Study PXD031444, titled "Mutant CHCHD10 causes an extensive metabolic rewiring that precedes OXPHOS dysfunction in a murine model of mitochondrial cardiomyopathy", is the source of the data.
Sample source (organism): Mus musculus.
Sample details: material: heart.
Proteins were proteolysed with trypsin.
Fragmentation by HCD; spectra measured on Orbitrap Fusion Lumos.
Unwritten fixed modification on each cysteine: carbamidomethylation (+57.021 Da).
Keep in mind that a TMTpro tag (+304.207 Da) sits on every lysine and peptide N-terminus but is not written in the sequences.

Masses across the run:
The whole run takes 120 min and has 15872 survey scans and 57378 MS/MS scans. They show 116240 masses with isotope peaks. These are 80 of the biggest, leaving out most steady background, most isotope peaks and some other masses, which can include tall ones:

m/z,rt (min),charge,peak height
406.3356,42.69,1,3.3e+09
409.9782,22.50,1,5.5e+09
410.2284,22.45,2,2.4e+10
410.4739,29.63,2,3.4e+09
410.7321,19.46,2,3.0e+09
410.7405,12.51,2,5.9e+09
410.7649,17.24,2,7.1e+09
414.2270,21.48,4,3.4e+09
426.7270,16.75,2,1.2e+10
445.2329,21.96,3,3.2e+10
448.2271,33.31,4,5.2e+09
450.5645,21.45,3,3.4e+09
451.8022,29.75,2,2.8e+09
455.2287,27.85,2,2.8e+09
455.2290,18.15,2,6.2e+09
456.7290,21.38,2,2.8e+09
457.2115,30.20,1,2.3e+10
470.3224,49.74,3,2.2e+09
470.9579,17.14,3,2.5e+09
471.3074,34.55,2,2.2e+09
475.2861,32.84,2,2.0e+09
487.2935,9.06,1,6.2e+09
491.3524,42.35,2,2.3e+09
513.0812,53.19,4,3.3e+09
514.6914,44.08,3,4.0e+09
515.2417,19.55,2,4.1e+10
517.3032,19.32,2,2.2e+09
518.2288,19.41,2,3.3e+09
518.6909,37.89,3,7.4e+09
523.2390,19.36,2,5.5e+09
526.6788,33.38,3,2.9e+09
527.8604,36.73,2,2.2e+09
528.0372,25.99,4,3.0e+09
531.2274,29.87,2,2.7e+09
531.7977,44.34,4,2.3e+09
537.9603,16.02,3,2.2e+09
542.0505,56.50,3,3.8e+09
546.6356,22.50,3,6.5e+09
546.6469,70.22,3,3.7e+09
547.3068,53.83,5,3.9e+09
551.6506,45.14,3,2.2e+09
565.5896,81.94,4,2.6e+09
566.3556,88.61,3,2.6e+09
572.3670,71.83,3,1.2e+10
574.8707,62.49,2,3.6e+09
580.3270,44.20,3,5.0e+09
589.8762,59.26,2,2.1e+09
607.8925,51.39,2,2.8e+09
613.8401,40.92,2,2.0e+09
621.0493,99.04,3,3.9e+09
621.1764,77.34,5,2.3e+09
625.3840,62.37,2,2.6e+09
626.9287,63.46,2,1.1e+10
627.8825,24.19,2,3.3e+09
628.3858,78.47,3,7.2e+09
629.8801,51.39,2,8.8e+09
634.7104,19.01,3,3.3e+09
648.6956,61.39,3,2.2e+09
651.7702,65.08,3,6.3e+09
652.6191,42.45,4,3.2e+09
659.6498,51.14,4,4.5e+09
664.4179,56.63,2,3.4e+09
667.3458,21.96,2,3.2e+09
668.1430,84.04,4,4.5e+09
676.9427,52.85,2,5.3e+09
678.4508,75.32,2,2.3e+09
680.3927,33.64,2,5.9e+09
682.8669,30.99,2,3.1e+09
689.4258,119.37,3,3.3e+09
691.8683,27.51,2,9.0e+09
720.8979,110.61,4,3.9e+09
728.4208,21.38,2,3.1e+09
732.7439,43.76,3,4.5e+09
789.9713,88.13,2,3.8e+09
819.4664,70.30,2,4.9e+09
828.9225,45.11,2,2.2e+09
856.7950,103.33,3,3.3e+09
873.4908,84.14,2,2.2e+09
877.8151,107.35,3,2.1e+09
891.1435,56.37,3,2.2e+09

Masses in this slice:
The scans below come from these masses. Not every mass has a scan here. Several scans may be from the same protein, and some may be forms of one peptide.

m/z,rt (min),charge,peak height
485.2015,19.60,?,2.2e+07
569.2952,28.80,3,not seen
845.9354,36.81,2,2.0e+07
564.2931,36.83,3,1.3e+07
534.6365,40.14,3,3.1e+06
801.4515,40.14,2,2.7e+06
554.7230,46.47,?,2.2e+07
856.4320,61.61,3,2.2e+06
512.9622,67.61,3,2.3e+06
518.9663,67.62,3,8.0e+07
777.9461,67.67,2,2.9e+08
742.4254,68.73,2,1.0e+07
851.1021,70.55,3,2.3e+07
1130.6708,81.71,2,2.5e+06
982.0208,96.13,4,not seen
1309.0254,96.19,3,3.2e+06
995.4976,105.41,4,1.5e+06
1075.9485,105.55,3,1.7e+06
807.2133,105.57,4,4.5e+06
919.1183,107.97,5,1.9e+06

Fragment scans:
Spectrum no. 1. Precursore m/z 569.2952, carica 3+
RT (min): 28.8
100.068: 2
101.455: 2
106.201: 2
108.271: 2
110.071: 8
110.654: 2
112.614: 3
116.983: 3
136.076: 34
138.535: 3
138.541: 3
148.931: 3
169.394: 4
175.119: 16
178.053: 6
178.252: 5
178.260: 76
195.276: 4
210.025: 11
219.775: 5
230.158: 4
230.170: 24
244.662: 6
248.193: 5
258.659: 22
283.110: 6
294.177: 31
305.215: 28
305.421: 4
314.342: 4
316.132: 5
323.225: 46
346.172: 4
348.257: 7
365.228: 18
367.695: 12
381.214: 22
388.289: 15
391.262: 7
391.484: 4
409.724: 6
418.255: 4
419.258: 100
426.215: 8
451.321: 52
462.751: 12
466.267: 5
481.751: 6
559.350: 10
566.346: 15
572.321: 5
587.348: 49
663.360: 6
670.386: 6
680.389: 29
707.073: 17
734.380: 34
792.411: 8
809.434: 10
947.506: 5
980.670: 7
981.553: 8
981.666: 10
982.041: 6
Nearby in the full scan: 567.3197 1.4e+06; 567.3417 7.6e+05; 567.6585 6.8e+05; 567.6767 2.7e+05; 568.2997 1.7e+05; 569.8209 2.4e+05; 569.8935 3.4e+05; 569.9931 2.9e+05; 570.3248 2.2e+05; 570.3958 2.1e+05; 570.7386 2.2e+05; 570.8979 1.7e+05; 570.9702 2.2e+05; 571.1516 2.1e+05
Peak assignments: 451.321 [y(1)]; 566.346 [y(2)]; 680.389 [y(3)]; 809.434 [y(4)]; 419.258 [b(1)]; 587.348 [b(3)]; 734.380 [b(4)]; 663.360 [y(3)-NH3]; 792.411 [y(4)-NH3]; 670.386 [b(4)-CH4SO]; 391.262 [a(1)]; 559.350 [a(3)]; 316.132 [int PAM[Oxidation]]; 136.076 [Imm-Y]; 305.215 [cleaved tag]
Sequence: NPAM[Oxidation]YENDK
Match confidence: 0.99
Protein: Cytochrome b-c1 complex subunit 8 (Uqcrq, Q9CQ69)

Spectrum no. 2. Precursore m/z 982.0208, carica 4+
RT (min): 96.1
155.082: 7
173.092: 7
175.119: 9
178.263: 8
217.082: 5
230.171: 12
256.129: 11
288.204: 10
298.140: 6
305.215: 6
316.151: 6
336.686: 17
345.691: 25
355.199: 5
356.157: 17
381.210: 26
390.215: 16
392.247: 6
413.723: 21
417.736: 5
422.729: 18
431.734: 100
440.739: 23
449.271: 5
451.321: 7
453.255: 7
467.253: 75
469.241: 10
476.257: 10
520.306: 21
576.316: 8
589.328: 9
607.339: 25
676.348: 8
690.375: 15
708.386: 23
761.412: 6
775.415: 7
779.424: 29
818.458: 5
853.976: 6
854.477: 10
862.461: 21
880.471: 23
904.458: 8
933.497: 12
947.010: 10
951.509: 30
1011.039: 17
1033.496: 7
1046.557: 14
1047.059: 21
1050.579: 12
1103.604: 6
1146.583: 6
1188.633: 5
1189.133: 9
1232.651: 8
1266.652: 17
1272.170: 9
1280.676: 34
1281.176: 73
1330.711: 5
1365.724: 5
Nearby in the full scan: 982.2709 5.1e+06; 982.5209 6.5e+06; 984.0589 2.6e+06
Peak assignments: 175.119 [y(1)]; 288.204 [y(2)]; 676.348 [y(5)]; 775.415 [y(6)]; 904.458 [y(7)]; 1033.496 [y(8)]; 1146.583 [y(9)]; 818.458 [y(11)²⁺]; 853.976 [y(12)²⁺]; 947.010 [y(14)²⁺]; 1011.039 [y(16)²⁺]; 1046.557 [y(17)²⁺]; 1188.633 [y(20)²⁺]; 1280.676 [y(22)²⁺]; 392.247 [b(1)]; 449.271 [b(2)]; 520.306 [b(3)]; 607.339 [b(4)]; 708.386 [b(5)]; 779.424 [b(6)]; 880.471 [b(7)]; 951.509 [b(8)]; 1050.579 [b(9)]; 1266.652 [b(11)]; 1365.724 [b(12)]; 1272.170 [y(22)-NH3²⁺]; 589.328 [b(4)-H2O]; 690.375 [b(5)-H2O]; 761.412 [b(6)-H2O]; 862.461 [b(7)-H2O]; 933.497 [b(8)-H2O]; 155.082 [int TA-H2O]; 173.092 [int TA]; 217.082 [int TD]; 298.140 [int VTD-H2O]; 316.151 [int VTD]; 356.157 [int PSGN]; 469.241 [int PSGNL]; 305.215 [cleaved tag]; 854.477 [y(12)²⁺ 13C]; 1047.059 [y(17)²⁺ 13C]; 1189.133 [y(20)²⁺ 13C]; 1281.176 [y(22)²⁺ 13C]
Sequence: SGASTATAVTDVPSGNLAGAGEAGKLEEVMQELR
Match confidence: 0.99
Protein: Coronin-1B (Coro1b, Q9WUM3)

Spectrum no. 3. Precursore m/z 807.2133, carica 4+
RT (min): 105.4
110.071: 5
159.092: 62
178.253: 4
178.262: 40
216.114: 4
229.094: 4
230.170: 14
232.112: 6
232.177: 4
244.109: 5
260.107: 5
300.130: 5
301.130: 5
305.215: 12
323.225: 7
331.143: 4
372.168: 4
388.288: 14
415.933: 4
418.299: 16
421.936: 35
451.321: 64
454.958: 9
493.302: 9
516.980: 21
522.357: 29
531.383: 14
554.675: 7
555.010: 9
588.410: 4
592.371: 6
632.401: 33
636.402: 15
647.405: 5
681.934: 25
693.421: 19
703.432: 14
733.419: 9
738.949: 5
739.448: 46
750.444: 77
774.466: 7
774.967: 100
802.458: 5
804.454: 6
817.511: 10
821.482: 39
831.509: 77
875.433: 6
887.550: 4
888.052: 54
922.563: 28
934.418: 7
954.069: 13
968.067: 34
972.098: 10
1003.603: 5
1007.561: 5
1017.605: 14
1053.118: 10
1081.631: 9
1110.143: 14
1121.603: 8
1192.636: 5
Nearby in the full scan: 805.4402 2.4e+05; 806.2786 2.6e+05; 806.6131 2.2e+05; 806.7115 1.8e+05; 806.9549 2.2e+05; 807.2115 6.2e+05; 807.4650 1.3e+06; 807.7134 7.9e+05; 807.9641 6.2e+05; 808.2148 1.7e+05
Peak assignments: 451.321 [y(1)]; 522.357 [y(2)]; 636.402 [y(3)]; 693.421 [y(4)]; 750.444 [y(5)]; 821.482 [y(6)]; 1007.561 [y(7)]; 1121.603 [y(9)]; 1192.636 [y(10)]; 418.299 [b(1)]; 531.383 [b(2)]; 588.410 [b(3)]; 703.432 [b(4)]; 632.401 [b(6)²⁺]; 681.934 [b(7)²⁺]; 739.448 [b(8)²⁺]; 774.967 [b(9)²⁺]; 831.509 [b(10)²⁺]; 888.052 [b(11)²⁺]; 968.067 [b(12)²⁺]; 1017.605 [b(13)²⁺]; 1053.118 [b(14)²⁺]; 1081.631 [b(15)²⁺]; 1110.143 [b(16)²⁺]; 733.419 [y(5)-NH3]; 804.454 [y(6)-NH3]; 216.114 [int GW-CO]; 229.094 [int GGN]; 232.112 [int CV-CO]; 244.109 [int GW]; 260.107 [int CV]; 300.130 [int AGGN]; 301.130 [int GGW]; 331.143 [int CVA]; 372.168 [int AGGW]; 647.405 [int KVD]; 159.092 [Imm-W]; 305.215 [cleaved tag]
Sequence: LLGDQKVDAILCVAGGWAGGNAK
Match confidence: 0.99
Protein: Dihydropteridine reductase (Qdpr, Q8BVI4)

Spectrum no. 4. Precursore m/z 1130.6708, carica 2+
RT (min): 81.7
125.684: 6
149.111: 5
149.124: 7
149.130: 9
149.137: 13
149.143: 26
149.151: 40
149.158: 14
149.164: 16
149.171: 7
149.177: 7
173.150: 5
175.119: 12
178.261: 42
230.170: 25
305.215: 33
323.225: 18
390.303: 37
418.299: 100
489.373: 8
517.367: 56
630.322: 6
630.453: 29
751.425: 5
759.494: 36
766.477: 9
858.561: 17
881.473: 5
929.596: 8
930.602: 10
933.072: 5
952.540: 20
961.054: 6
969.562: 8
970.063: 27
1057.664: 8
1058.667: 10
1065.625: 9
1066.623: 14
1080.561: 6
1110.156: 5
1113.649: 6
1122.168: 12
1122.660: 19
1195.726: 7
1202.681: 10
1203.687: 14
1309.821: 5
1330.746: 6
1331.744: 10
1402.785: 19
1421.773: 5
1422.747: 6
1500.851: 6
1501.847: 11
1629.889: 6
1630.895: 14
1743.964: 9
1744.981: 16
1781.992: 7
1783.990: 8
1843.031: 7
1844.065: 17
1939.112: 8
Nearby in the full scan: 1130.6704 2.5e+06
Peak assignments: 175.119 [y(1)]; 1330.746 [y(11)]; 1743.964 [y(14)]; 1843.031 [y(15)]; 418.299 [b(1)]; 517.367 [b(2)]; 630.453 [b(3)]; 390.303 [a(1)]; 489.373 [a(2)]; 305.215 [cleaved tag]; 1744.981 [y(14) 13C]
Sequence: IVIYHRHTNRALAVHR
Match confidence: 0.60
Alternatives: something unlisted (0.40)
Protein: Cilia- and flagella-associated protein 161 (Cfap161, Q6P8Y0), if the peptide is right

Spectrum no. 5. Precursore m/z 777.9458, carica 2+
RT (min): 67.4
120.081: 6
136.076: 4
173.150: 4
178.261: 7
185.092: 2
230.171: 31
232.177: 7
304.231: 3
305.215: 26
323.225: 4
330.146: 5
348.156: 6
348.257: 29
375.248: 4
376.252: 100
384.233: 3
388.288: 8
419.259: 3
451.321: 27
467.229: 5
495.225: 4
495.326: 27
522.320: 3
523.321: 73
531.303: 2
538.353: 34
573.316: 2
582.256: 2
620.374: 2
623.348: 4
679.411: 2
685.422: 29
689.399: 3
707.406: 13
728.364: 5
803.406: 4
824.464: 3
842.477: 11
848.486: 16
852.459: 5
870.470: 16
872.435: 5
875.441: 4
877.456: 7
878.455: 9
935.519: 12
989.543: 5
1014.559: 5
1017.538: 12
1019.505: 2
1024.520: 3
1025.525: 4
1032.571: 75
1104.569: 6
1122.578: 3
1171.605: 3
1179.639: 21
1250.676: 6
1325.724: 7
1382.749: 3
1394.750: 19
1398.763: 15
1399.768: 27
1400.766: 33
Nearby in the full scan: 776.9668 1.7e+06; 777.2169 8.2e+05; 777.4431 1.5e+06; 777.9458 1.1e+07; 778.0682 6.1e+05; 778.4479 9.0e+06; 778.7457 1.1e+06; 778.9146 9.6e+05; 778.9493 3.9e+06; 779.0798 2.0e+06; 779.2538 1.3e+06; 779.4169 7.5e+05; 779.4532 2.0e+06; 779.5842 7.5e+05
Peak assignments: 451.321 [y(1)]; 538.353 [y(2)]; 685.422 [y(3)]; 848.486 [y(4)]; 935.519 [y(5)]; 1032.571 [y(6)]; 1179.639 [y(7)]; 376.252 [b(1)]; 523.321 [b(2)]; 620.374 [b(3)]; 707.406 [b(4)]; 870.470 [b(5)]; 1017.538 [b(6)]; 1104.569 [b(7)]; 1014.559 [y(6)-H2O]; 689.399 [b(4)-H2O]; 852.459 [b(5)-H2O]; 348.257 [a(1)]; 495.326 [a(2)]; 679.411 [a(4)]; 842.477 [a(5)]; 989.543 [a(6)]; 185.092 [int PS]; 330.146 [int PSY-H2O]; 348.156 [int PSY]; 495.225 [int FPSY]; 582.256 [int PSYFS]; 120.081 [Imm-F]; 136.076 [Imm-Y]; 305.215 [cleaved tag]
Sequence: AFPSYFSK
Match confidence: 0.99
Protein: Cytochrome b-c1 complex subunit 8 (Uqcrq, Q9CQ69)

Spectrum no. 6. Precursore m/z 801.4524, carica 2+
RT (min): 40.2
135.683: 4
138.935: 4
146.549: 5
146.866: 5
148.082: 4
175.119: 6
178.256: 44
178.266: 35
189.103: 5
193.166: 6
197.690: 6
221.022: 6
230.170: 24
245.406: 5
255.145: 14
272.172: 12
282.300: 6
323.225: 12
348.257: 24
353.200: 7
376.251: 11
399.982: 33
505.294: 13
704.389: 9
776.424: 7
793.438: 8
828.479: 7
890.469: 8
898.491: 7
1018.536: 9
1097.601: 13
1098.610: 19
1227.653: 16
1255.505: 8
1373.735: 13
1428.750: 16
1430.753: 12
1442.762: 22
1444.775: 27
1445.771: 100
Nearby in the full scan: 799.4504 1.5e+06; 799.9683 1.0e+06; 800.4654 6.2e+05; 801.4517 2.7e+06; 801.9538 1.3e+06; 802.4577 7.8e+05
Peak assignments: 175.119 [y(1)]; 272.172 [y(2)]; 1097.601 [y(10)]; 376.251 [b(1)]; 505.294 [b(2)]; 704.389 [b(4)]; 255.145 [y(2)-NH3]; 348.257 [a(1)]
Sequence: AEAQANQISLPR
Match confidence: 0.90
Protein: COMM domain-containing protein 9 (Commd9, Q8K2Q0)

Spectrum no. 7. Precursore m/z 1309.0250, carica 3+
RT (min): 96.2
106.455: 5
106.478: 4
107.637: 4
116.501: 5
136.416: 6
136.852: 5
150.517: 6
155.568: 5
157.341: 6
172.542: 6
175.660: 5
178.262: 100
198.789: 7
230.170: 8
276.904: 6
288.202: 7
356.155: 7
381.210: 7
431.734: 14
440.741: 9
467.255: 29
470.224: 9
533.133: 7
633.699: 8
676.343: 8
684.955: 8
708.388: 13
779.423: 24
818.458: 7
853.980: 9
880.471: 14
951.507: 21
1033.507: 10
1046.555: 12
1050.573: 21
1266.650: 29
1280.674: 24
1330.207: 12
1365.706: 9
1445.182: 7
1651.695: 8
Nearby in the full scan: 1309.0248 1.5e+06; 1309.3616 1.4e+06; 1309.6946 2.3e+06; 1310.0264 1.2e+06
Same neutral mass as scan 2, at another charge and at about the same time. The peaks in common include that scan's b(11), y(2), y(5), y(8), y(11)²⁺, y(12)²⁺, y(17)²⁺ and y(22)²⁺.
Peak assignments: 288.202 [y(2)]; 676.343 [y(5)]; 1033.507 [y(8)]; 818.458 [y(11)²⁺]; 853.980 [y(12)²⁺]; 1046.555 [y(17)²⁺]; 1280.674 [y(22)²⁺]; 1330.207 [y(23)²⁺]; 708.388 [b(5)]; 779.423 [b(6)]; 880.471 [b(7)]; 951.507 [b(8)]; 1050.573 [b(9)]; 1266.650 [b(11)]; 356.155 [int PSGN]
Sequence: SGASTATAVTDVPSGNLAGAGEAGKLEEVMQELR
Match confidence: 0.90
Protein: Coronin-1B (Coro1b, Q9WUM3)

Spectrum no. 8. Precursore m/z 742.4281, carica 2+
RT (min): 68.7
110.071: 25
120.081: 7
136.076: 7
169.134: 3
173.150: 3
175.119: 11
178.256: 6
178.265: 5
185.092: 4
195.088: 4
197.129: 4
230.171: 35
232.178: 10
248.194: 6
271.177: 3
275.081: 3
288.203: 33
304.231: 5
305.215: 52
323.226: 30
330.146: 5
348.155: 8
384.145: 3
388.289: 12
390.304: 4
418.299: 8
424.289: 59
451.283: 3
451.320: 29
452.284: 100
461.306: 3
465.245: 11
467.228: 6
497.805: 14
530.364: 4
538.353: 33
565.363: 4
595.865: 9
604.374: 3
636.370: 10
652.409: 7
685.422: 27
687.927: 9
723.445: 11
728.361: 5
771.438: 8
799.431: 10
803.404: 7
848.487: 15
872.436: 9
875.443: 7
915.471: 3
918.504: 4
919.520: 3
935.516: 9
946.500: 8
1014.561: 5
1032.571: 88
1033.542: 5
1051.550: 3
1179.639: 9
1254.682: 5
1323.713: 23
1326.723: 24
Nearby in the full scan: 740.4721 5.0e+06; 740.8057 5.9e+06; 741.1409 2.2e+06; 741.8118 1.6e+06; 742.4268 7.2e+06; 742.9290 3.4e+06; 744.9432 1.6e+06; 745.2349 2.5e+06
Compared with scan 5, this peptide measures about 71.04 Da lighter. The peaks in common include that scan's y(1), y(2), y(3), y(4), y(5) and y(6). Shifted by that mass: that scan's b(2) to 452.284 (b(1) here), b(4) to 636.370 (b(3) here), b(5) to 799.431 (b(4) here), b(6) to 946.500 (b(5) here), b(7) to 1033.542 (b(6) here).
Peak assignments: 451.320 [y(1)]; 538.353 [y(2)]; 685.422 [y(3)]; 848.487 [y(4)]; 935.516 [y(5)]; 1032.571 [y(6)]; 452.284 [b(1)]; 636.370 [b(3)]; 799.431 [b(4)]; 946.500 [b(5)]; 1033.542 [b(6)]; 1014.561 [y(6)-H2O]; 424.289 [a(1)]; 771.438 [a(4)]; 918.504 [a(5)]; 185.092 [int PS]; 330.146 [int PSY-H2O]; 348.155 [int PSY]; 120.081 [Imm-F]; 136.076 [Imm-Y]; 305.215 [cleaved tag]
Sequence: FPSYFSK
Match confidence: 0.99
Protein: Cytochrome b-c1 complex subunit 8 (Uqcrq, Q9CQ69)

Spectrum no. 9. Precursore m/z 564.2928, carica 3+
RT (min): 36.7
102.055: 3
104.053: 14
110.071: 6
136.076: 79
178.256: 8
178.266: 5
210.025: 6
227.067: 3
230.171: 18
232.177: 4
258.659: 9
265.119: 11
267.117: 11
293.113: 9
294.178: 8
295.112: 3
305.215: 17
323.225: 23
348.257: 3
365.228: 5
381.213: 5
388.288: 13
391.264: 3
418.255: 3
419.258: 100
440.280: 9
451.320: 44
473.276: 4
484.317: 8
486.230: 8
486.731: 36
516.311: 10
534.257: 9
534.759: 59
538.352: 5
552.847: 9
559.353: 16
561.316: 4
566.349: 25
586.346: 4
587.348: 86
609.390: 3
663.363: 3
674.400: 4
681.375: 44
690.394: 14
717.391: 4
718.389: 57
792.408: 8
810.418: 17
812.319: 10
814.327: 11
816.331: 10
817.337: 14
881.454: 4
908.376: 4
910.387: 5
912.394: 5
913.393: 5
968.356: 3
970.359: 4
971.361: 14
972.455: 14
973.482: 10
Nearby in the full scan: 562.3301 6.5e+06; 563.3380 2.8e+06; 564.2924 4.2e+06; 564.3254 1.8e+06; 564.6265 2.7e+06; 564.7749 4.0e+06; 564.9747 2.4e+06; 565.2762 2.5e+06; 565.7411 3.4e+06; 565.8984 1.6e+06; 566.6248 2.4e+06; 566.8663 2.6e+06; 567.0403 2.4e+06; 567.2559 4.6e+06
Against scan 1, this peptide measures about 15.01 Da lighter. The peaks in common include scan 1's b(1), b(3), y(1) and y(2).
Peak assignments: 451.320 [y(1)]; 566.349 [y(2)]; 681.375 [y(3)]; 810.418 [y(4)]; 973.482 [y(5)]; 419.258 [b(1)]; 516.311 [b(2)]; 587.348 [b(3)]; 718.389 [b(4)]; 881.454 [b(5)]; 663.363 [y(3)-H2O]; 792.408 [y(4)-H2O]; 391.264 [a(1)]; 559.353 [a(3)]; 690.394 [a(4)]; 265.119 [int YE-CO]; 267.117 [int MY-CO]; 293.113 [int YE]; 295.112 [int MY]; 102.055 [Imm-E]; 104.053 [Imm-M]; 136.076 [Imm-Y]; 305.215 [cleaved tag]
Sequence: NPAMYEN[Deamidated]DK
Match confidence: 0.99
Protein: Cytochrome b-c1 complex subunit 8 (Uqcrq, Q9CQ69)

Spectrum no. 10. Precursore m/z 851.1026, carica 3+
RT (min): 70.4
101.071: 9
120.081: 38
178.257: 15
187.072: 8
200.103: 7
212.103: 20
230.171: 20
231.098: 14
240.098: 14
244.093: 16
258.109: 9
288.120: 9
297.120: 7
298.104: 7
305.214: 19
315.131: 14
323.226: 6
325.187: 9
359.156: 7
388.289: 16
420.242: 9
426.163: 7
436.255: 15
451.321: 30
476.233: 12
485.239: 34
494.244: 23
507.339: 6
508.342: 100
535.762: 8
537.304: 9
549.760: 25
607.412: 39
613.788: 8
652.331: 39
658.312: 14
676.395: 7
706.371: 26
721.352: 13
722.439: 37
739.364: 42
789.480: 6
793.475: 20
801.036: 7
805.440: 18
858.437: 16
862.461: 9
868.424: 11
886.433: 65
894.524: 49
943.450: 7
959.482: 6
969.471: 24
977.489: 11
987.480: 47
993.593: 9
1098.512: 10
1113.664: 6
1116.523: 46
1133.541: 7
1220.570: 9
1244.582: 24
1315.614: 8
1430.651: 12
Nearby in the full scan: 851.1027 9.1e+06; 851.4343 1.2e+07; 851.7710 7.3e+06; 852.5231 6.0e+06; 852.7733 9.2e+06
Peak assignments: 451.321 [y(1)]; 508.342 [y(2)]; 607.412 [y(3)]; 722.439 [y(4)]; 793.475 [y(5)]; 894.524 [y(6)]; 993.593 [y(7)]; 436.255 [b(1)]; 537.304 [b(2)]; 652.331 [b(3)]; 739.364 [b(4)]; 886.433 [b(5)]; 987.480 [b(6)]; 1116.523 [b(7)]; 1244.582 [b(8)]; 1315.614 [b(9)]; 1430.651 [b(10)]; 721.352 [b(4)-H2O]; 868.424 [b(5)-H2O]; 969.471 [b(6)-H2O]; 1098.512 [b(7)-H2O]; 858.437 [a(5)]; 959.482 [a(6)]; 187.072 [int AD]; 200.103 [int QA]; 231.098 [int TE]; 240.098 [int EQ-H2O]; 244.093 [int DQ]; 258.109 [int EQ]; 288.120 [int TAD]; 315.131 [int QAD]; 359.156 [int TEQ]; 101.071 [Imm-Q]; 120.081 [Imm-F]; 305.214 [cleaved tag]
Sequence: MTDSFTEQADQVTADVGK
Match confidence: 0.99
Protein: Dihydropteridine reductase (Qdpr, Q8BVI4)

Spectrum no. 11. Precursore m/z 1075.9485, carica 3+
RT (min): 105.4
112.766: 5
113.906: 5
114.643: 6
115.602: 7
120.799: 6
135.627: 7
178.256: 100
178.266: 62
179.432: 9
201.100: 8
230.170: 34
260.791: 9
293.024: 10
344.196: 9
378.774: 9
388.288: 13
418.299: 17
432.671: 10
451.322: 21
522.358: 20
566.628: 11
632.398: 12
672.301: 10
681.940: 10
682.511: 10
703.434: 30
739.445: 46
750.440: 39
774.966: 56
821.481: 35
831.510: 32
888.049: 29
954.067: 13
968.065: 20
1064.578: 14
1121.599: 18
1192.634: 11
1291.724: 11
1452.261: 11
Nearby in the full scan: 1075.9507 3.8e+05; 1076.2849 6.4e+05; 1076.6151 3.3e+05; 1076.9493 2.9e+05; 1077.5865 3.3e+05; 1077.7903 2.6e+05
Same neutral mass as scan 3, at another charge and at about the same time. Shared peaks include scan 3's b(11)²⁺, b(12)²⁺, y(1), y(2), y(5), y(6), y(9) and y(10).
Peak assignments: 451.322 [y(1)]; 522.358 [y(2)]; 750.440 [y(5)]; 821.481 [y(6)]; 1064.578 [y(8)]; 1121.599 [y(9)]; 1192.634 [y(10)]; 1291.724 [y(11)]; 418.299 [b(1)]; 703.434 [b(4)]; 632.398 [b(6)²⁺]; 681.940 [b(7)²⁺]; 739.445 [b(8)²⁺]; 774.966 [b(9)²⁺]; 831.510 [b(10)²⁺]; 888.049 [b(11)²⁺]; 968.065 [b(12)²⁺]
Sequence: LLGDQKVDAILCVAGGWAGGNAK
Match confidence: 0.99
Protein: Dihydropteridine reductase (Qdpr, Q8BVI4)

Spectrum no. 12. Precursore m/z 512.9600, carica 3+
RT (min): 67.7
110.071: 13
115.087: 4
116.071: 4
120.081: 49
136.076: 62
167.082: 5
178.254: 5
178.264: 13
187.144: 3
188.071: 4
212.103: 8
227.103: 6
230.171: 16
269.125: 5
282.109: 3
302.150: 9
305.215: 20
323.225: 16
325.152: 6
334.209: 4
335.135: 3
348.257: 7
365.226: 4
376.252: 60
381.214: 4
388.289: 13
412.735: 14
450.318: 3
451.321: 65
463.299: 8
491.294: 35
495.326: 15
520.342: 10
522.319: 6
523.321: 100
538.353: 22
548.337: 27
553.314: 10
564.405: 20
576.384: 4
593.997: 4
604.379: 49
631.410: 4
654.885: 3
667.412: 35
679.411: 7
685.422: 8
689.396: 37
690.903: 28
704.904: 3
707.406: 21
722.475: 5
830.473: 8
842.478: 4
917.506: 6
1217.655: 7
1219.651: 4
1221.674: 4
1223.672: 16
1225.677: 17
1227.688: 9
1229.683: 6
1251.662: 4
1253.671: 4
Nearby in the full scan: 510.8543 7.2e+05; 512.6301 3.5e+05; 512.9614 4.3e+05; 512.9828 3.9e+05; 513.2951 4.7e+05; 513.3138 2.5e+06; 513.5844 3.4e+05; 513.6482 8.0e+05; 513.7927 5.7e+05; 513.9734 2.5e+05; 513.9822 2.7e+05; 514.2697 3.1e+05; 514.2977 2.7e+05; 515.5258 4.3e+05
Peak assignments: no ion series assigned
Sequence: unassigned

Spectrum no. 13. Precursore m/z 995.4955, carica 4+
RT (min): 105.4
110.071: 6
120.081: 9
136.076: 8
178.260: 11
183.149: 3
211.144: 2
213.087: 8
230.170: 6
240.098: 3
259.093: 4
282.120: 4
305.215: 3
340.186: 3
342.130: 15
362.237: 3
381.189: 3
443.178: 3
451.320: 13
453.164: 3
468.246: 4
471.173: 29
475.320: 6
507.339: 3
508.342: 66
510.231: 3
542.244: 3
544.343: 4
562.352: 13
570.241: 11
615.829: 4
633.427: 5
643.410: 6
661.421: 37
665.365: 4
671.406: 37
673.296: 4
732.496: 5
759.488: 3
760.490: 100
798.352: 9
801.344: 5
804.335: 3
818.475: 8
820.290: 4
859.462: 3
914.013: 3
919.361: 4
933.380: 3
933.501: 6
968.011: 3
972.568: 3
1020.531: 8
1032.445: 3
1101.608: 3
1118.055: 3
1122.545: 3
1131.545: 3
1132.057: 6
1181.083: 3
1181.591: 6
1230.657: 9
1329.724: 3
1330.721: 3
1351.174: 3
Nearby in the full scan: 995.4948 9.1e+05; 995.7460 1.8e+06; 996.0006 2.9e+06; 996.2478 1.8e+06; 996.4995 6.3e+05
Peak assignments: 451.320 [y(1)]; 508.342 [y(2)]; 671.406 [y(3)]; 818.475 [y(4)]; 933.501 [y(5)]; 1020.531 [y(6)]; 362.237 [b(1)]; 475.320 [b(2)]; 562.352 [b(3)]; 661.421 [b(4)]; 760.490 [b(5)]; 972.568 [b(7)]; 1101.608 [b(8)]; 1230.657 [b(9)]; 1329.724 [b(10)]; 1131.545 [b(18)²⁺]; 1181.083 [b(19)²⁺]; 544.343 [b(3)-H2O]; 643.410 [b(4)-H2O]; 1122.545 [b(18)-H2O²⁺]; 633.427 [a(4)]; 732.496 [a(5)]; 183.149 [int PL-CO]; 211.144 [int PL]; 213.087 [int PD]; 259.093 [int EE]; 282.120 [int GSH]; 340.186 [int PLE]; 342.130 [int PDE]; 381.189 [int GSHV]; 468.246 [int PLEQ]; 471.173 [int PDEE]; 570.241 [int PDEEV]; 110.071 [Imm-H]; 120.081 [Imm-F]; 136.076 [Imm-Y]; 305.215 [cleaved tag]; 1132.057 [b(18)²⁺ 13C]; 1181.591 [b(19)²⁺ 13C]; 1330.721 [b(10) 13C]
Sequence: GLSVVPDEEVIDMYEGSHVPLEQMSDFYGK
Match confidence: 0.99
Protein: 5'-nucleotidase domain-containing protein 3 (Nt5dc3, Q3UHB1)

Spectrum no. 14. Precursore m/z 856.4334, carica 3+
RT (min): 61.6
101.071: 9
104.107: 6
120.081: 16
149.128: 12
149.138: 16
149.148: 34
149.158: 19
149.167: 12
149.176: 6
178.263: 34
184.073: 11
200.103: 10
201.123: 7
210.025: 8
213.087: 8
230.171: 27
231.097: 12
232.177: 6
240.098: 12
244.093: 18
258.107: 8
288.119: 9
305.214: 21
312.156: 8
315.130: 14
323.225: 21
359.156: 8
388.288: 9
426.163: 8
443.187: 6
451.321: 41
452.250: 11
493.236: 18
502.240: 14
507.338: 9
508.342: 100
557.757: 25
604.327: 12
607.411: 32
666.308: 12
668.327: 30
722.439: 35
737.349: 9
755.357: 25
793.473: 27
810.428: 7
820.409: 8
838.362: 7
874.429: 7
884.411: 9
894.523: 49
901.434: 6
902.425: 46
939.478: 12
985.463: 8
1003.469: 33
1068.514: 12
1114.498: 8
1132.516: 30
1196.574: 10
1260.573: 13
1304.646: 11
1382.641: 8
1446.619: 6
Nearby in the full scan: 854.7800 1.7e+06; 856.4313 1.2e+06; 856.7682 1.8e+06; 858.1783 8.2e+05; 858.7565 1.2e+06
Against scan 10, the neutral mass is about 15.99 Da heavier. Shared peaks include scan 10's y(1), y(2), y(3), y(4), y(5) and y(6). Shifted by that mass: scan 10's b(1) to 452.250, b(3) to 668.327, b(4) to 755.357, b(5) to 902.425, b(6) to 1003.469.
Peak assignments: 451.321 [y(1)]; 508.342 [y(2)]; 607.411 [y(3)]; 722.439 [y(4)]; 793.473 [y(5)]; 894.523 [y(6)]; 452.250 [b(1)]; 668.327 [b(3)]; 755.357 [b(4)]; 902.425 [b(5)]; 1003.469 [b(6)]; 1132.516 [b(7)]; 1260.573 [b(8)]; 604.327 [b(3)-CH4SO]; 737.349 [b(4)-H2O]; 884.411 [b(5)-H2O]; 939.478 [b(6)-CH4SO]; 985.463 [b(6)-H2O]; 1068.514 [b(7)-CH4SO]; 1114.498 [b(7)-H2O]; 1196.574 [b(8)-CH4SO]; 1382.641 [b(10)-CH4SO]; 874.429 [a(5)]; 200.103 [int QA]; 201.123 [int VT]; 213.087 [int TE-H2O]; 231.097 [int TE]; 240.098 [int EQ-H2O]; 244.093 [int DQ]; 258.107 [int EQ]; 288.119 [int TAD]; 315.130 [int QAD]; 359.156 [int TEQ]; 443.187 [int QADQ]; 101.071 [Imm-Q]; 120.081 [Imm-F]; 305.214 [cleaved tag]
Sequence: M[Oxidation]TDSFTEQADQVTADVGK
Match confidence: 0.99
Protein: Dihydropteridine reductase (Qdpr, Q8BVI4)

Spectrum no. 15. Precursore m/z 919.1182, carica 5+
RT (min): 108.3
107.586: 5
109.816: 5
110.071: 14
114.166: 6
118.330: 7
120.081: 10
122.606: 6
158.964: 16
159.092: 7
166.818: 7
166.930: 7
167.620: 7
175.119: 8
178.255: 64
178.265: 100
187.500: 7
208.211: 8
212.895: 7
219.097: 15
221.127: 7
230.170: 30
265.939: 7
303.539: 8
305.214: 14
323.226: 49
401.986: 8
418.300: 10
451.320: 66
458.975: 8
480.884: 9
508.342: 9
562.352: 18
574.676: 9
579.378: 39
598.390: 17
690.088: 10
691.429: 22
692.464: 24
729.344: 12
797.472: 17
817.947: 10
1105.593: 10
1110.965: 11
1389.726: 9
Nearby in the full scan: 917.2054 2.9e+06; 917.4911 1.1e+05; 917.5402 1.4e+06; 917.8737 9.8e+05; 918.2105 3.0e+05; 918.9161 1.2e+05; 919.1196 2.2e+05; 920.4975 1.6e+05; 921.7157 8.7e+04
Peak assignments: no ion series assigned
Sequence: none found

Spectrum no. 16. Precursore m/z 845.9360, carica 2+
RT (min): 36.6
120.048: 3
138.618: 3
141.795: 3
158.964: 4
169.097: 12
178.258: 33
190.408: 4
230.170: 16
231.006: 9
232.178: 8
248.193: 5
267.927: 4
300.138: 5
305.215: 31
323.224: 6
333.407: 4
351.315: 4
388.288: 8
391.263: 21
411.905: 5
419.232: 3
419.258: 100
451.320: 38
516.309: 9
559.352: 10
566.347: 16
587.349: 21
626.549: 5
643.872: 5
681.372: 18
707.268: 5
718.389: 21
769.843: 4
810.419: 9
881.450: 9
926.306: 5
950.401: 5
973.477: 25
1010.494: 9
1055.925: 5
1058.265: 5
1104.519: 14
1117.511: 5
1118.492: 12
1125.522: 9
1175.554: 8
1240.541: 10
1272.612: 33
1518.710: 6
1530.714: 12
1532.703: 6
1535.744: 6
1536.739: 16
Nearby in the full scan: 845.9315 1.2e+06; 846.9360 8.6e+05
The same neutral mass as scan 9, at another charge and at about the same time. Recurring here: scan 9's b(3), b(4), b(5), y(1), y(2), y(3), y(4) and y(5).
Peak assignments: 451.320 [y(1)]; 566.347 [y(2)]; 681.372 [y(3)]; 810.419 [y(4)]; 973.477 [y(5)]; 1104.519 [y(6)]; 1175.554 [y(7)]; 1272.612 [y(8)]; 419.258 [b(1)]; 516.309 [b(2)]; 587.349 [b(3)]; 718.389 [b(4)]; 881.450 [b(5)]; 1010.494 [b(6)]; 1125.522 [b(7)]; 1240.541 [b(8)]; 391.263 [a(1)]; 559.352 [a(3)]; 169.097 [int PA]; 300.138 [int PAM]; 707.268 [int PAMYEN[Deamidated]]; 305.215 [cleaved tag]
Sequence: NPAMYEN[Deamidated]DK
Match confidence: 0.99
Protein: Cytochrome b-c1 complex subunit 8 (Uqcrq, Q9CQ69)

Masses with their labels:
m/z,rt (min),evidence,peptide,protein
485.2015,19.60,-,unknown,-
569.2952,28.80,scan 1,NPAM[Oxidation]YENDK,Uqcrq
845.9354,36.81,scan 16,NPAMYEN[Deamidated]DK,Uqcrq
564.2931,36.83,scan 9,NPAMYEN[Deamidated]DK,Uqcrq
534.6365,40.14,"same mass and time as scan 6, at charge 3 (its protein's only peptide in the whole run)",AEAQANQISLPR,Commd9 (rests on one peptide)
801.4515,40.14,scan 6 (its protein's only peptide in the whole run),AEAQANQISLPR,Commd9 (rests on one peptide)
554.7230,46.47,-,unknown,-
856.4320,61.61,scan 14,M[Oxidation]TDSFTEQADQVTADVGK,Qdpr
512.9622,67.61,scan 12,unknown,-
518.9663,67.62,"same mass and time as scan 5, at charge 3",AFPSYFSK,Uqcrq
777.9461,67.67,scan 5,AFPSYFSK,Uqcrq
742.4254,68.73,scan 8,FPSYFSK,Uqcrq
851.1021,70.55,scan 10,MTDSFTEQADQVTADVGK,Qdpr
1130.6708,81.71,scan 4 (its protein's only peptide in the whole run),IVIYHRHTNRALAVHR (uncertain),"Cfap161, if the peptide is right (rests on one peptide)"
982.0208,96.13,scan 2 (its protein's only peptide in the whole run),SGASTATAVTDVPSGNLAGAGEAGKLEEVMQELR,Coro1b (rests on one peptide)
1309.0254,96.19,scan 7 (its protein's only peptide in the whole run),SGASTATAVTDVPSGNLAGAGEAGKLEEVMQELR,Coro1b (rests on one peptide)
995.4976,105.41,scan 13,GLSVVPDEEVIDMYEGSHVPLEQMSDFYGK,Nt5dc3
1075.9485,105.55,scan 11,LLGDQKVDAILCVAGGWAGGNAK,Qdpr
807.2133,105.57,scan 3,LLGDQKVDAILCVAGGWAGGNAK,Qdpr
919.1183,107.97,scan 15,unknown,-

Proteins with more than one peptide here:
- Scans 1, 5, 8, 9 and 16: 3 peptides of Cytochrome b-c1 complex subunit 8 (Uqcrq, Q9CQ69). These scans cover residues 26-33 and 74-82 of its 82 residues.
- Scans 3, 10, 11 and 14: 2 peptides of Dihydropteridine reductase (Qdpr, Q8BVI4). These scans cover residues 53-93 of its 241 residues.